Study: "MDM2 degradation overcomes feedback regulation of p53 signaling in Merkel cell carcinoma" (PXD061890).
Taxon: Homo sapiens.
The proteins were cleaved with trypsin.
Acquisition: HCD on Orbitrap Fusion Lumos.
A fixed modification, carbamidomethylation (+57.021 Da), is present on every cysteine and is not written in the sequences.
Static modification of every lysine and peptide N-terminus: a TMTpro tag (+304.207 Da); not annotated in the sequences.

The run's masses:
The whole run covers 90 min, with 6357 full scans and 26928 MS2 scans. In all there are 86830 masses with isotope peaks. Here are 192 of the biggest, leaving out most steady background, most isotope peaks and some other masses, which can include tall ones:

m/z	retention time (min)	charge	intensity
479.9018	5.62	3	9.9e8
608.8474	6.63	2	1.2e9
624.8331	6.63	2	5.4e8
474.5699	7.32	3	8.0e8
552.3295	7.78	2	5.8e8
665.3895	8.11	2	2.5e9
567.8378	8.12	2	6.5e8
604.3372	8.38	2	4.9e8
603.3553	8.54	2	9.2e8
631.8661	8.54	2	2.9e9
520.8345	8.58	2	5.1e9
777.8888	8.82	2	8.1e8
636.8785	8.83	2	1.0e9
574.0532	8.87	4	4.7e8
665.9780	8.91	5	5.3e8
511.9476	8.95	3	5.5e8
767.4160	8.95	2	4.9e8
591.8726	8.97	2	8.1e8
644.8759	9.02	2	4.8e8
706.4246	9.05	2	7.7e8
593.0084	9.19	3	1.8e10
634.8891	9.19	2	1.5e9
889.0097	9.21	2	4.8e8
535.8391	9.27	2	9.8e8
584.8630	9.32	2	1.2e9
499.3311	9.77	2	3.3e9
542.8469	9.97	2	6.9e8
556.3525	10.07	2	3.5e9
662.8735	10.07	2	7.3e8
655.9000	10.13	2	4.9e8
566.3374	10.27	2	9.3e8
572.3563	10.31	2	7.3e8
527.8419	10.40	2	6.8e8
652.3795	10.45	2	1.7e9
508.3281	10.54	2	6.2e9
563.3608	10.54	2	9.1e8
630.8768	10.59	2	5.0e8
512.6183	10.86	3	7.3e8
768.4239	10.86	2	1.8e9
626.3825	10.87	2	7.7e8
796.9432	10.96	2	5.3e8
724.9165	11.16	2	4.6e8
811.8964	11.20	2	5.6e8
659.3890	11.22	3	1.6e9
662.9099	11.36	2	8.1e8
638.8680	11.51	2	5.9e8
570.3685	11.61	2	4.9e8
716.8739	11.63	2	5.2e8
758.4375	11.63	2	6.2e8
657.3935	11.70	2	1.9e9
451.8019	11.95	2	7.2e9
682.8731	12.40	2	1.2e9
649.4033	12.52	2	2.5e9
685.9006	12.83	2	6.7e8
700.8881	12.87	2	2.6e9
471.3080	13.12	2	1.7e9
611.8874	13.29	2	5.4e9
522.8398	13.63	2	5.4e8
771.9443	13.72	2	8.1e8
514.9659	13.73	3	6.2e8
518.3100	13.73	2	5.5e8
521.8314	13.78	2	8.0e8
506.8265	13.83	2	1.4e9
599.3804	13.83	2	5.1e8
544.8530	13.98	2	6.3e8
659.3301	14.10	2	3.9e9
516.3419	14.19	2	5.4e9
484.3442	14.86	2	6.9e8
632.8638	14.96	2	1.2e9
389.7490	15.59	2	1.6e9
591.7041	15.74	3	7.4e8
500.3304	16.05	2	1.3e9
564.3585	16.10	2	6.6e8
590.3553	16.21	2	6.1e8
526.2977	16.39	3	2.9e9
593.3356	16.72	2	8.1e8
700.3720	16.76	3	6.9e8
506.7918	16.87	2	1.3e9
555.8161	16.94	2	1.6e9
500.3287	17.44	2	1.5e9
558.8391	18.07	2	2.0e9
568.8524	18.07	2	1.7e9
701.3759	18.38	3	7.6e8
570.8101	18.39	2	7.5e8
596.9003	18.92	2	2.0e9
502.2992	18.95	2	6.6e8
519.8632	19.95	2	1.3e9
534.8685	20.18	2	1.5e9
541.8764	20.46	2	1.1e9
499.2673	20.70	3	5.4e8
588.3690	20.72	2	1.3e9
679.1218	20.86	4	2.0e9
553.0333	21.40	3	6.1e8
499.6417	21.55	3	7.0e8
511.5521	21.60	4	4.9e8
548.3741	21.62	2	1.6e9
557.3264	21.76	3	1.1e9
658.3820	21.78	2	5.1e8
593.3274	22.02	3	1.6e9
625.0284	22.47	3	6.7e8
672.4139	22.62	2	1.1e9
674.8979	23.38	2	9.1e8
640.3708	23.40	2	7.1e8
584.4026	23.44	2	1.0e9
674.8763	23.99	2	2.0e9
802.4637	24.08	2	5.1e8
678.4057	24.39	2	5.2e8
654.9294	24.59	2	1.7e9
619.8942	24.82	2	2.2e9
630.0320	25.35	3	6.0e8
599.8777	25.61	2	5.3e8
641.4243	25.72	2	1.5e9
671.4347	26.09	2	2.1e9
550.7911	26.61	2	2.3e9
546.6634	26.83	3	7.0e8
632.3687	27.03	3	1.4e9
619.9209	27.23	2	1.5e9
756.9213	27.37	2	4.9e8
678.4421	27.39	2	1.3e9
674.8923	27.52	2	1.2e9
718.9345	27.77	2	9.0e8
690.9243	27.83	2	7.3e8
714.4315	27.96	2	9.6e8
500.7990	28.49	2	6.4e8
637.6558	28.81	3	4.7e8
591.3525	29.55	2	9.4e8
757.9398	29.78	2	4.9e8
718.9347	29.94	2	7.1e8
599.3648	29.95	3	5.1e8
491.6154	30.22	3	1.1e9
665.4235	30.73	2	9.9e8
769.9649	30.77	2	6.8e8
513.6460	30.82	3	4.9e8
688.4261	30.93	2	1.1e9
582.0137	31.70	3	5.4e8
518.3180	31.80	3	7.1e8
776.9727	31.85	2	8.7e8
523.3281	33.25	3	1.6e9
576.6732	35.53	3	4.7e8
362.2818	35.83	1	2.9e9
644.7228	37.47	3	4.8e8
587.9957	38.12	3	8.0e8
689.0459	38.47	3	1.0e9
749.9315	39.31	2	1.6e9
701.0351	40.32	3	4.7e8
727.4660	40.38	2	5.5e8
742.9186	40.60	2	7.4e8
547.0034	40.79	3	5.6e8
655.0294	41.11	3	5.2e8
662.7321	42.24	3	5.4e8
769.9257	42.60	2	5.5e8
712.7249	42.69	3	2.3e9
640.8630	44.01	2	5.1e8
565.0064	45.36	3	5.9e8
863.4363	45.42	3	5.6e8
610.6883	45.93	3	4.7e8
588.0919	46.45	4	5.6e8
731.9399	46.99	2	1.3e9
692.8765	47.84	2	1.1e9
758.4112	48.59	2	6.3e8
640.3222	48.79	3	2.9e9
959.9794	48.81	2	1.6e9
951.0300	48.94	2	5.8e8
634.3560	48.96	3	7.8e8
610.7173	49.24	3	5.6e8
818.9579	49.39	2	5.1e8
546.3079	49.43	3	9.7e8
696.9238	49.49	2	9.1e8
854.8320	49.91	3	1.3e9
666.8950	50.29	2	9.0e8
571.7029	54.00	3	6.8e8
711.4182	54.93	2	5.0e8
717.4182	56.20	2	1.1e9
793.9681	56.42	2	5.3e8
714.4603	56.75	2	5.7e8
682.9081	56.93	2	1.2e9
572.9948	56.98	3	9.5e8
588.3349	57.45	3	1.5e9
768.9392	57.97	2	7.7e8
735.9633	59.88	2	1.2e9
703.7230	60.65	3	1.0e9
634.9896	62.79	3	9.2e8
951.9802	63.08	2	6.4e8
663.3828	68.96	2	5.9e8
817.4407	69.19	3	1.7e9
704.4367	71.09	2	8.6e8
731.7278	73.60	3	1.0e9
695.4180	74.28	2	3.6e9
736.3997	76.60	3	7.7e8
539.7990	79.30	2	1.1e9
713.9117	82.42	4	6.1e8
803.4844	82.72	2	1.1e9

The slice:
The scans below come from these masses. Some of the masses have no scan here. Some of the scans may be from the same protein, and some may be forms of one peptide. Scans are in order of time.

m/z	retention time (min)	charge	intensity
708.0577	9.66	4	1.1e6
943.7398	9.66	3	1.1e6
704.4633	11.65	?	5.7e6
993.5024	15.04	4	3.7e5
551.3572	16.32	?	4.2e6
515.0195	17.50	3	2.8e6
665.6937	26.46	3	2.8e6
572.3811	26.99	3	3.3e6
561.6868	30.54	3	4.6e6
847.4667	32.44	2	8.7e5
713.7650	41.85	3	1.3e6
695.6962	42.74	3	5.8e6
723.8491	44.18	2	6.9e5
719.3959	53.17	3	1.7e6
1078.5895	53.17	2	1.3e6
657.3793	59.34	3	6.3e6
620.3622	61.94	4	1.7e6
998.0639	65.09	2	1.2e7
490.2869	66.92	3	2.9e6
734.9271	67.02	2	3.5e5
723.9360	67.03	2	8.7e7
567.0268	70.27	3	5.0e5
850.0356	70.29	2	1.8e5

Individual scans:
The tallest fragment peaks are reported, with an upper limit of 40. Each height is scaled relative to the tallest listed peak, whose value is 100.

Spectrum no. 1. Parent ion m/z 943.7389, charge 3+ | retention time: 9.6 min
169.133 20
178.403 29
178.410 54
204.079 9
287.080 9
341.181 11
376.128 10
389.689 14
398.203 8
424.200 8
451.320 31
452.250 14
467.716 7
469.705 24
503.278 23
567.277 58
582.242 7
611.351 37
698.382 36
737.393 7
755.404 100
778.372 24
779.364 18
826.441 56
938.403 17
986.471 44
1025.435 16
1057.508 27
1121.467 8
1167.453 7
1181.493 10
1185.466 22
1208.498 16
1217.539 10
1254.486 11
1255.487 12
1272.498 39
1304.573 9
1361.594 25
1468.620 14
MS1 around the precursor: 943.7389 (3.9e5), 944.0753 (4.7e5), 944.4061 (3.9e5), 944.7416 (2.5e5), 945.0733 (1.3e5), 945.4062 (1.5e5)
Best hit: M(ox)DPNCSCSPVGSCACAGSCK
ID confidence: very strong
Protein: Metallothionein-1X (MT1X, P80297)
Peaks accounted for: 341.181 -> y3-17^2+; 376.128 -> int GSCA; 451.320 -> y1; 452.250 -> b1; 503.278 -> b2-64; 567.277 -> b2; 611.351 -> y2; 698.382 -> y3; 737.393 -> y4-18; 755.404 -> y4; 778.372 -> b4; 779.364 -> y12^2+; 826.441 -> y5; 938.403 -> b5; 986.471 -> y6; 1025.435 -> b6; 1057.508 -> y7; 1121.467 -> b7-64; 1167.453 -> b7-18; 1185.466 -> b7; 1208.498 -> b8-64; 1217.539 -> y8; 1254.486 -> b8-18; 1255.487 -> b8-18 iso1; 1272.498 -> b8; 1304.573 -> y9; 1361.594 -> y10; 1468.620 -> b10

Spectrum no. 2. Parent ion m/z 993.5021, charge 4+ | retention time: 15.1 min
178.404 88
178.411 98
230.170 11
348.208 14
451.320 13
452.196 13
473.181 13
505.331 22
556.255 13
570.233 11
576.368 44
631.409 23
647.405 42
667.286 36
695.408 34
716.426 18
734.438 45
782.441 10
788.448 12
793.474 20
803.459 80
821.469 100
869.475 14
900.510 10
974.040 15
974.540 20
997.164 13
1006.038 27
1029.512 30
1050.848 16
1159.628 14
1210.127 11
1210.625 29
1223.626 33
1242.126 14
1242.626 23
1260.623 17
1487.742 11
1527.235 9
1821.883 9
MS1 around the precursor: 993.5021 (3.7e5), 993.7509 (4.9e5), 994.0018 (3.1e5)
Best hit: SLAASSPPPCSQPSQCPEEKPQESSPM(ox)K with an M+1 precursor
ID confidence: strong
Protein: tRNA-splicing endonuclease subunit Sen54 (TSEN54, Q7Z6J9)
Peaks accounted for: 348.208 -> y3^2+; 451.320 -> y1; 452.196 -> int PPPC; 473.181 -> int PCSQ; 505.331 -> b2; 570.233 -> int PPCSQ; 576.368 -> b3; 631.409 -> y3-64; 647.405 -> b4; 667.286 -> int PPPCSQ; 695.408 -> y3; 716.426 -> b5-18; 734.438 -> b5; 782.441 -> y4; 788.448 -> int PEEK; 793.474 -> a6; 803.459 -> b6-18; 821.469 -> b6; 869.475 -> y5; 900.510 -> b7-18; 974.040 -> y12-64^2+; 974.540 -> y12-64^2+ iso1; 1006.038 -> y12^2+; 1159.628 -> y8-64; 1210.127 -> y16-64^2+; 1210.625 -> y16-64^2+ iso1; 1223.626 -> y8; 1242.126 -> y16^2+; 1242.626 -> y16^2+ iso1; 1487.742 -> b12

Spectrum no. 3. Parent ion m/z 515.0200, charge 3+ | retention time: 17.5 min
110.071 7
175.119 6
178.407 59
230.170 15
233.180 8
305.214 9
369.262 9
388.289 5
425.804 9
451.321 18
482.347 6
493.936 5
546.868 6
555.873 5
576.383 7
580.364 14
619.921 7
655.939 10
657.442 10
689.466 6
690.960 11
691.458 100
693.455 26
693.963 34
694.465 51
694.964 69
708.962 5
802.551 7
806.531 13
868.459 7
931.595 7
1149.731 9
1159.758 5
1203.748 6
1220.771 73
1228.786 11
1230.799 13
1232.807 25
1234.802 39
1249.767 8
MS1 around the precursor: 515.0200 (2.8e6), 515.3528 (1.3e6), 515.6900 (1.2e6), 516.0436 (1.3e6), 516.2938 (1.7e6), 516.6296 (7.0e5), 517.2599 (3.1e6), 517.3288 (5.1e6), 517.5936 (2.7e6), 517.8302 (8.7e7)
Best hit: not identified

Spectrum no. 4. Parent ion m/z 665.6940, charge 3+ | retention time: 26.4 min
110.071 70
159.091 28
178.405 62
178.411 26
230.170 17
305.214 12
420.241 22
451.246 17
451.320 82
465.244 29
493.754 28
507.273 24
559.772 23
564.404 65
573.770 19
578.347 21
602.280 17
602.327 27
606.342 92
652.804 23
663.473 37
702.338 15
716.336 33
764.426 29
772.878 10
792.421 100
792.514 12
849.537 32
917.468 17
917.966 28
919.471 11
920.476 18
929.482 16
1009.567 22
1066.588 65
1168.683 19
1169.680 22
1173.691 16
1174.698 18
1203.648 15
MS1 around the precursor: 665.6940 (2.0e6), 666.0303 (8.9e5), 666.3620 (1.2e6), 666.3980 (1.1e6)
Best hit: DSVWHGCGEVLK
ID confidence: very strong
Protein: Scm-like with four MBT domains protein 1 (SFMBT1, Q9UHJ3)
Peaks accounted for: 110.071 -> imm. H; 159.091 -> imm. W; 305.214 -> whole tag; 420.241 -> b1; 451.320 -> y1; 465.244 -> b5^2+; 493.754 -> b6^2+; 507.273 -> b2; 564.404 -> y2; 573.770 -> b7^2+; 578.347 -> a3; 602.280 -> b8^2+; 602.327 -> y8^2+; 606.342 -> b3; 663.473 -> y3; 716.336 -> b10^2+; 764.426 -> a4; 772.878 -> b11^2+; 792.421 -> b4; 792.514 -> y4; 849.537 -> y5; 929.482 -> b5; 1009.567 -> y6; 1066.588 -> y7; 1203.648 -> y8

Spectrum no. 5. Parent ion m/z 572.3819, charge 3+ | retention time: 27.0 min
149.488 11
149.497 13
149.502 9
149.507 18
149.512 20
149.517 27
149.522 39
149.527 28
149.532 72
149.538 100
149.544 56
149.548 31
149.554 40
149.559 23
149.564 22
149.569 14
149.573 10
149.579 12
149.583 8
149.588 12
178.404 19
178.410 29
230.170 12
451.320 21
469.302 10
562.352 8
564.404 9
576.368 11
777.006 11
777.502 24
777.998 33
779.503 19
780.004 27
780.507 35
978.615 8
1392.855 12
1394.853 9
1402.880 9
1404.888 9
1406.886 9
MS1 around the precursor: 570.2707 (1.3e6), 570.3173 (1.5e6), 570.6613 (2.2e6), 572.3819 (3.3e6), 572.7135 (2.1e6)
Best hit: KAELTLK
ID confidence: strong
Protein: Neurobeachin-like protein 1 (NBEAL1, Q6ZS30)
Peaks accounted for: 451.320 -> y1; 469.302 -> b3^2+; 564.404 -> y2; 576.368 -> b5^2+; 978.615 -> y6

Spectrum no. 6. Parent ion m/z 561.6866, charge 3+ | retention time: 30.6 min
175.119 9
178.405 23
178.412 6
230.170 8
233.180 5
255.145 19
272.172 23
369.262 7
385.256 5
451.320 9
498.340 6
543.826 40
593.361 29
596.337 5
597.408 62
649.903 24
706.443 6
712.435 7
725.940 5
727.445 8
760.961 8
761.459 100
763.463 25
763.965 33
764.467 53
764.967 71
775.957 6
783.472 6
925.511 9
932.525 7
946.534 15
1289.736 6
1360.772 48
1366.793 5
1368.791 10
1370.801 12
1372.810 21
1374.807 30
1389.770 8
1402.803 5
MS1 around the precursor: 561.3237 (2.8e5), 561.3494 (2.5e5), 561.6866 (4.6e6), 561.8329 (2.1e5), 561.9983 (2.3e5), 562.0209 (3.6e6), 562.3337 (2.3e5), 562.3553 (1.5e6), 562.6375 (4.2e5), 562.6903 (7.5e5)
Best hit: KYADVIIPR
ID confidence: very strong
Protein: Uridine-cytidine kinase 2 (UCK2, Q9BZX2) (or a close relative)
Peaks accounted for: 175.119 -> y1; 255.145 -> y2-17; 272.172 -> y2; 369.262 -> b1^2+; 385.256 -> y3; 498.340 -> y4; 543.826 -> b4^2+; 593.361 -> b5^2+; 597.408 -> y5; 649.903 -> b6^2+; 706.443 -> b7^2+; 712.435 -> y6; 783.472 -> y7; 946.534 -> y8

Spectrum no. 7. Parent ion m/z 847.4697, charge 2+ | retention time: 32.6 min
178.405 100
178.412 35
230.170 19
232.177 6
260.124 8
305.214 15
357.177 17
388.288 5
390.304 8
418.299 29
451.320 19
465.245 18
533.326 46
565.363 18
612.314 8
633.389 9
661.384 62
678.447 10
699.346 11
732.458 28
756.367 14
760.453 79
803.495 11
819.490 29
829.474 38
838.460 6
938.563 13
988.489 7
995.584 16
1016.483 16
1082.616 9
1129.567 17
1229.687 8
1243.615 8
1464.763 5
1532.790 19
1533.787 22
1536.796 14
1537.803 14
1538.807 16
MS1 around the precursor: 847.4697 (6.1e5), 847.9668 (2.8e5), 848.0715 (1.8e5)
Best hit: CFSGPYLNK
ID confidence: very strong
Protein: Scm-like with four MBT domains protein 1 (SFMBT1, Q9UHJ3) (or a close relative)
Peaks accounted for: 305.214 -> whole tag; 451.320 -> y1; 465.245 -> b1; 565.363 -> y2; 612.314 -> b2; 678.447 -> y3; 699.346 -> b3; 756.367 -> b4; 838.460 -> p-18^2+; 938.563 -> y5; 988.489 -> a6; 995.584 -> y6; 1016.483 -> b6; 1082.616 -> y7; 1129.567 -> b7; 1229.687 -> y8; 1243.615 -> b8

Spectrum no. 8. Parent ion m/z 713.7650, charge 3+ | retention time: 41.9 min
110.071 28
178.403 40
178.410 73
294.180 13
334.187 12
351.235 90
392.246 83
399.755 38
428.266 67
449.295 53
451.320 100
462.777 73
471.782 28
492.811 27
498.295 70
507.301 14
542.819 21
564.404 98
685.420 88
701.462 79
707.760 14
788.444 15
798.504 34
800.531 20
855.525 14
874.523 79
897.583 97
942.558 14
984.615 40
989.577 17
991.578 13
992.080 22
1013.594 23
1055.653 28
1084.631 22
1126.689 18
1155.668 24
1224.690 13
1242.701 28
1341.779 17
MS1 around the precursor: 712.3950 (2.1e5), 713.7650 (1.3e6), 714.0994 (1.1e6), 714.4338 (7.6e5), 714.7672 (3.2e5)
Best hit: SPPVLGSAAASPVHLK
ID confidence: very strong
Protein: B-cell CLL/lymphoma 9 protein (BCL9, O00512)
Peaks accounted for: 110.071 -> imm. H; 294.180 -> int PPV; 334.187 -> int PVH; 351.235 -> y3^2+; 392.246 -> b1; 449.295 -> y5^2+; 451.320 -> y1; 492.811 -> y6^2+; 564.404 -> y2; 685.420 -> b4; 701.462 -> y3; 707.760 -> p-18^3+; 788.444 -> b14^2+; 798.504 -> b5; 800.531 -> y4; 855.525 -> b6; 874.523 -> y15^2+; 897.583 -> y5; 942.558 -> b7; 984.615 -> y6; 1013.594 -> b8; 1055.653 -> y7; 1084.631 -> b9; 1126.689 -> y8; 1155.668 -> b10; 1224.690 -> b11-18; 1242.701 -> b11; 1341.779 -> y11

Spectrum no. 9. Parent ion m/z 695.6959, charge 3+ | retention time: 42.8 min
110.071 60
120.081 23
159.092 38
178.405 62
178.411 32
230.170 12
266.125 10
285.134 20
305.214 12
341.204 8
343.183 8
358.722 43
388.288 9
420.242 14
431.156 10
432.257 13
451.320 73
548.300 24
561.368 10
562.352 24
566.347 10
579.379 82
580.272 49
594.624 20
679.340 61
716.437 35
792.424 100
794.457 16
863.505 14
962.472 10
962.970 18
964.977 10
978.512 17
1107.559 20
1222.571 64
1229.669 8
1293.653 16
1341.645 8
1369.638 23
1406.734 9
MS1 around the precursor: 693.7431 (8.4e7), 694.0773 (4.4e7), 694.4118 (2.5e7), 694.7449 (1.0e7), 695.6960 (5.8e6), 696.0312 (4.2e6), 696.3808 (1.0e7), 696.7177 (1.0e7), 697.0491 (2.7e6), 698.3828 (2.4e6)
Best hit: CDVLWEDFHQK
ID confidence: very strong
Protein: Amphiphysin (AMPH, P49418)
Peaks accounted for: 110.071 -> imm. H; 120.081 -> imm. F; 159.092 -> imm. W; 266.125 -> int HQ; 285.134 -> int FH; 305.214 -> whole tag; 358.722 -> y3^2+; 431.156 -> int WED; 432.257 -> y4^2+; 451.320 -> y1; 561.368 -> y2-18; 562.352 -> y2-17; 579.379 -> y2; 580.272 -> b2; 679.340 -> b3; 716.437 -> y3; 792.424 -> b4; 863.505 -> y4; 978.512 -> b5; 1222.571 -> b7; 1293.653 -> y7; 1341.645 -> a8; 1369.638 -> b8; 1406.734 -> y8

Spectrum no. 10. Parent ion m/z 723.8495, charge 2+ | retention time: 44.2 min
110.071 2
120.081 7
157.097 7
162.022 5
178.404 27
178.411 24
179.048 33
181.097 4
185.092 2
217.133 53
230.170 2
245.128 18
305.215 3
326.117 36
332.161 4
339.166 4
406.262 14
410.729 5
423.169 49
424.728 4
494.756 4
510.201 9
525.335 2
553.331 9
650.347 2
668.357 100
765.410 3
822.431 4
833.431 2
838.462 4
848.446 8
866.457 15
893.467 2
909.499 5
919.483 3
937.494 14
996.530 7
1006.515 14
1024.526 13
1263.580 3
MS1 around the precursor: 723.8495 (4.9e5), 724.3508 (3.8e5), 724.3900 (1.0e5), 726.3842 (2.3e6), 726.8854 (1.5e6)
Best hit: TFDPTASPFC
ID confidence: very strong
Protein: Zinc finger CCCH domain-containing protein 6 (ZC3H6, P61129)
Peaks accounted for: 120.081 -> imm. F; 157.097 -> int SP-28; 179.048 -> y1; 185.092 -> int SP; 217.133 -> int PF-28; 245.128 -> int PF; 305.215 -> whole tag; 326.117 -> y2; 332.161 -> int SPF; 406.262 -> b1; 423.169 -> y3; 510.201 -> y4; 525.335 -> a2; 553.331 -> b2; 650.347 -> b3-18; 668.357 -> b3; 765.410 -> b4; 838.462 -> a5; 848.446 -> b5-18; 866.457 -> b5; 909.499 -> a6; 919.483 -> b6-18; 937.494 -> b6; 996.530 -> a7; 1006.515 -> b7-18; 1024.526 -> b7

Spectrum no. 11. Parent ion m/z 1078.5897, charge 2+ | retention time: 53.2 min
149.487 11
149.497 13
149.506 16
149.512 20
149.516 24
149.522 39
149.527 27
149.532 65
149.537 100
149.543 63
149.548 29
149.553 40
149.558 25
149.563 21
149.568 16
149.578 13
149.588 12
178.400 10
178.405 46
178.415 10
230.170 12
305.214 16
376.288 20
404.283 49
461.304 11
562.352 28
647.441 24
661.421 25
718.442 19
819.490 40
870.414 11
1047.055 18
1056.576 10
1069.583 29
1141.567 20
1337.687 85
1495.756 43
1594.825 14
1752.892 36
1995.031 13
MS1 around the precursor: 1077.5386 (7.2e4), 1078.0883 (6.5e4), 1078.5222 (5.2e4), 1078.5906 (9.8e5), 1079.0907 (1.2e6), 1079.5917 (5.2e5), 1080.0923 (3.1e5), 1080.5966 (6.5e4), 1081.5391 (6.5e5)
Best hit: VGTVGTPVGTITLSCAYR
ID confidence: strong
Protein: Autophagy-related protein 13 (ATG13, O75143)
Peaks accounted for: 305.214 -> whole tag; 376.288 -> a1; 404.283 -> b1; 461.304 -> b2; 562.352 -> b3; 661.421 -> b4; 718.442 -> b5; 819.490 -> b6; 870.414 -> y7; 1069.583 -> p-18^2+; 1141.567 -> y10; 1337.687 -> y12; 1495.756 -> y14; 1594.825 -> y15; 1752.892 -> y17

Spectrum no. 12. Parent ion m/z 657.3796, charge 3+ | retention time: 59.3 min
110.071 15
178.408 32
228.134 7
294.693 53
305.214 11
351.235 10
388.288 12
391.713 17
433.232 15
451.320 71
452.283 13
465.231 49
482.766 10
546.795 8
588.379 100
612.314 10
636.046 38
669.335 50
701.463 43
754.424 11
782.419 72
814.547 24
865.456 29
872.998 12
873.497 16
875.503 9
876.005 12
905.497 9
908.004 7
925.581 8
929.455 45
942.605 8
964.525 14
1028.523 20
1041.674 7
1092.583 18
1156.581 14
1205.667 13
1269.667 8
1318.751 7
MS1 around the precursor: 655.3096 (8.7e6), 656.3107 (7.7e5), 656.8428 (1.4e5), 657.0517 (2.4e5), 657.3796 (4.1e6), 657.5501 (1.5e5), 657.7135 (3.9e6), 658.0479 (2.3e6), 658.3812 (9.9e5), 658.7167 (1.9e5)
Best hit: FCGLM(ox)VQLLHK
ID confidence: very strong
Protein: Ribosomal RNA small subunit methyltransferase NEP1 (EMG1, Q92979)
Peaks accounted for: 110.071 -> imm. H; 228.134 -> int VQ; 294.693 -> y2^2+; 305.214 -> whole tag; 351.235 -> y3^2+; 451.320 -> y1; 452.283 -> b1; 588.379 -> y2; 612.314 -> b2; 636.046 -> p-64^3+; 669.335 -> b3; 701.463 -> y3; 754.424 -> a4; 782.419 -> b4; 814.547 -> y4; 865.456 -> b5-64; 925.581 -> y5-17; 929.455 -> b5; 942.605 -> y5; 964.525 -> b6-64; 1028.523 -> b6; 1041.674 -> y6; 1092.583 -> b7-64; 1156.581 -> b7; 1205.667 -> b8-64; 1269.667 -> b8; 1318.751 -> b9-64

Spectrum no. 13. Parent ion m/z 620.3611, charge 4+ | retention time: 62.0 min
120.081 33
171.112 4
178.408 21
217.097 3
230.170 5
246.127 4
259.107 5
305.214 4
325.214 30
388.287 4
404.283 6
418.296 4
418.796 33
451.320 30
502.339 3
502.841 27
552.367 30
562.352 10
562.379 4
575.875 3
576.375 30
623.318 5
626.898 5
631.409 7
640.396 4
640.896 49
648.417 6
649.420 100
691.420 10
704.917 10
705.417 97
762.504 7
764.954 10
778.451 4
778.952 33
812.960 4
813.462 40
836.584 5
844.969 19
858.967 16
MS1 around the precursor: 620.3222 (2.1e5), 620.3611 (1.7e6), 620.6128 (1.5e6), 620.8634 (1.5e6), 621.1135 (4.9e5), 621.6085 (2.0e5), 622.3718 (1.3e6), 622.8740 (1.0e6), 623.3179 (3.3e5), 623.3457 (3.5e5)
Best hit: VKPAFEEFCLPTK
ID confidence: very strong
Protein: Uridine-cytidine kinase 2 (UCK2, Q9BZX2) (or a close relative)
Peaks accounted for: 120.081 -> imm. F; 305.214 -> whole tag; 325.214 -> y3^2+; 404.283 -> b1; 418.796 -> b2^2+; 451.320 -> y1; 502.841 -> b4^2+; 552.367 -> y2; 576.375 -> b5^2+; 631.409 -> y3-18; 640.896 -> b6^2+; 649.420 -> y3; 705.417 -> b7^2+; 762.504 -> y4; 778.952 -> b8^2+; 836.584 -> b2; 858.967 -> b9^2+

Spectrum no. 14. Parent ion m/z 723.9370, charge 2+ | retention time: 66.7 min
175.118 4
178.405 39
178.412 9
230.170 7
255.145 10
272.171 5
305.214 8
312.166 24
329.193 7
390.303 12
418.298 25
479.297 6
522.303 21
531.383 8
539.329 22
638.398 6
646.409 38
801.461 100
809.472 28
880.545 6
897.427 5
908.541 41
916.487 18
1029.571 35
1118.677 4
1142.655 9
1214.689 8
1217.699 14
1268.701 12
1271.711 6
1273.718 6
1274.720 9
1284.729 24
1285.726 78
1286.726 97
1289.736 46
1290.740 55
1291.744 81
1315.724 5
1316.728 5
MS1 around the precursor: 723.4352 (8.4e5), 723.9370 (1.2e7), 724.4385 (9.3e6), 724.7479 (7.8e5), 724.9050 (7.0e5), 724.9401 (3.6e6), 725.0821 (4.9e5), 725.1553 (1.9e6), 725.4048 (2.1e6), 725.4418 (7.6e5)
Best hit: LLDYVPIGPR
ID confidence: very strong
Protein: Vesicle-fusing ATPase (NSF, P46459)
Peaks accounted for: 175.118 -> y1; 255.145 -> y2-17; 272.171 -> y2; 305.214 -> whole tag; 312.166 -> y3-17; 329.193 -> y3; 390.303 -> a1; 418.298 -> b1; 522.303 -> y5-17; 531.383 -> b2; 539.329 -> y5; 638.398 -> y6; 646.409 -> b3; 801.461 -> y7; 809.472 -> b4; 880.545 -> a5; 908.541 -> b5; 916.487 -> y8; 1029.571 -> y9; 1118.677 -> b7

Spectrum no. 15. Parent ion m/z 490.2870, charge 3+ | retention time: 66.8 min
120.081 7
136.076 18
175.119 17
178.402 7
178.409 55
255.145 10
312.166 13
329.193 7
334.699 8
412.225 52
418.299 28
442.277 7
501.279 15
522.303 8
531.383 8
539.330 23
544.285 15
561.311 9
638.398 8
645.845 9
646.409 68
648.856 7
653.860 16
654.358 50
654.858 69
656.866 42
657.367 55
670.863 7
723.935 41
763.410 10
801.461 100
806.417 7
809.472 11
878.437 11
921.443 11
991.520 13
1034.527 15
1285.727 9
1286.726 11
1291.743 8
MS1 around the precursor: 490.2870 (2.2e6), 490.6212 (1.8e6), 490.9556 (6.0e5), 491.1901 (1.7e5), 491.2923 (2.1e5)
Against scan 14, the neutral mass is about 21.98 Da heavier. The peaks in common include scan 14's b1, b2, y1, y3, y5, y6 and y7.
Best hit: LLDYVPIGPR, carrying a sodium ion in place of a proton (+21.982 Da) at an undetermined site
ID confidence: strong
Protein: Vesicle-fusing ATPase (NSF, P46459)
Peaks accounted for: 136.076 -> imm. Y; 175.119 -> y1; 255.145 -> y2-17; 312.166 -> y3-17; 329.193 -> y3; 418.299 -> b1; 442.277 -> y4; 522.303 -> y5-17; 531.383 -> b2; 539.330 -> y5; 638.398 -> y6; 801.461 -> y7; 921.443 -> y8-17; 1034.527 -> y9-17

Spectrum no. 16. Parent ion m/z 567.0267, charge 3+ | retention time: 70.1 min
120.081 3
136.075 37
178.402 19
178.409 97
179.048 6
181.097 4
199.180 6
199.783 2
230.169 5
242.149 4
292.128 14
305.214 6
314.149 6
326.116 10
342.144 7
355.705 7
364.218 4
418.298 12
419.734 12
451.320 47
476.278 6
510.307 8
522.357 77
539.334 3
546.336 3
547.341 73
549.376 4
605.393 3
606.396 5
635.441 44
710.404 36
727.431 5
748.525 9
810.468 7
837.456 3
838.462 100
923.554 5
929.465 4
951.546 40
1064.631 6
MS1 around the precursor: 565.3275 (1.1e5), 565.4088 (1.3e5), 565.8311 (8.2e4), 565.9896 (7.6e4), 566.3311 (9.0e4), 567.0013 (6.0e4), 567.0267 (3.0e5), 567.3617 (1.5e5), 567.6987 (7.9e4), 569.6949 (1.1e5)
Best hit: LEYQLLLAK
ID confidence: very strong
Protein: BBSome complex member BBS7 (BBS7, Q8IWZ6)
Peaks accounted for: 136.075 -> imm. Y; 242.149 -> int QL; 292.128 -> int YQ; 305.214 -> whole tag; 418.298 -> b1; 451.320 -> y1; 522.357 -> y2; 547.341 -> b2; 635.441 -> y3; 710.404 -> b3; 748.525 -> y4; 810.468 -> a4; 838.462 -> b4; 923.554 -> a5; 951.546 -> b5; 1064.631 -> b6

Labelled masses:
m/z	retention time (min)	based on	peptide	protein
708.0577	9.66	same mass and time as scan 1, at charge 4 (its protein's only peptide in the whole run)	M(ox)DPNCSCSPVGSCACAGSCK	MT1X (rests on one peptide)
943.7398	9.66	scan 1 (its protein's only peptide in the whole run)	M(ox)DPNCSCSPVGSCACAGSCK	MT1X (rests on one peptide)
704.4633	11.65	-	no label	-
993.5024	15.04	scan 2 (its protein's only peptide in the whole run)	SLAASSPPPCSQPSQCPEEKPQESSPM(ox)K with an M+1 precursor	TSEN54 (rests on one peptide)
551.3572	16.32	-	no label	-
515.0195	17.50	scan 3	no label	-
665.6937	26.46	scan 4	DSVWHGCGEVLK	SFMBT1
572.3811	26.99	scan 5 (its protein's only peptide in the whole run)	KAELTLK	NBEAL1 (rests on one peptide)
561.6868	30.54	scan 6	KYADVIIPR	UCK2 (or a close relative)
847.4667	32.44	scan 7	CFSGPYLNK	SFMBT1 (or a close relative)
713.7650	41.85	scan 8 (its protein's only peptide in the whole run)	SPPVLGSAAASPVHLK	BCL9 (rests on one peptide)
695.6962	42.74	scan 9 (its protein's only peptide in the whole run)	CDVLWEDFHQK	AMPH (rests on one peptide)
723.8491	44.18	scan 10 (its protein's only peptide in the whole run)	TFDPTASPFC	ZC3H6 (rests on one peptide)
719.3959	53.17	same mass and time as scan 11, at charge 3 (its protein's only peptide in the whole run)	VGTVGTPVGTITLSCAYR	ATG13 (rests on one peptide)
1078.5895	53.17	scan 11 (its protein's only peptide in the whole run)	VGTVGTPVGTITLSCAYR	ATG13 (rests on one peptide)
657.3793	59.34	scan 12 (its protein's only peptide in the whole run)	FCGLM(ox)VQLLHK	EMG1 (rests on one peptide)
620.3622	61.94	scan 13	VKPAFEEFCLPTK	UCK2 (or a close relative)
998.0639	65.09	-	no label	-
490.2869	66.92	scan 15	LLDYVPIGPR with a sodium ion in place of a proton (+21.982 Da); the site is not settled	NSF
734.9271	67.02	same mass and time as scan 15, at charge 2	LLDYVPIGPR with a sodium ion in place of a proton (+21.982 Da); the site is not settled	NSF
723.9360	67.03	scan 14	LLDYVPIGPR	NSF
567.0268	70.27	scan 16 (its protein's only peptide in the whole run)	LEYQLLLAK	BBS7 (rests on one peptide)
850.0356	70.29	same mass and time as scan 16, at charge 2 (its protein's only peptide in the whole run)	LEYQLLLAK	BBS7 (rests on one peptide)

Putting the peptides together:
- Scans 4 and 7: 2 peptides of Scm-like with four MBT domains protein 1 (SFMBT1, Q9UHJ3). These scans cover residues 511-519 and 564-575 of its 866 residues. 1 of the peptides could also come from a close relative.
- Scans 6 and 13: 2 peptides of Uridine-cytidine kinase 2 (UCK2, Q9BZX2). These scans cover residues 189-210 of its 261 residues. Each could also come from a close relative.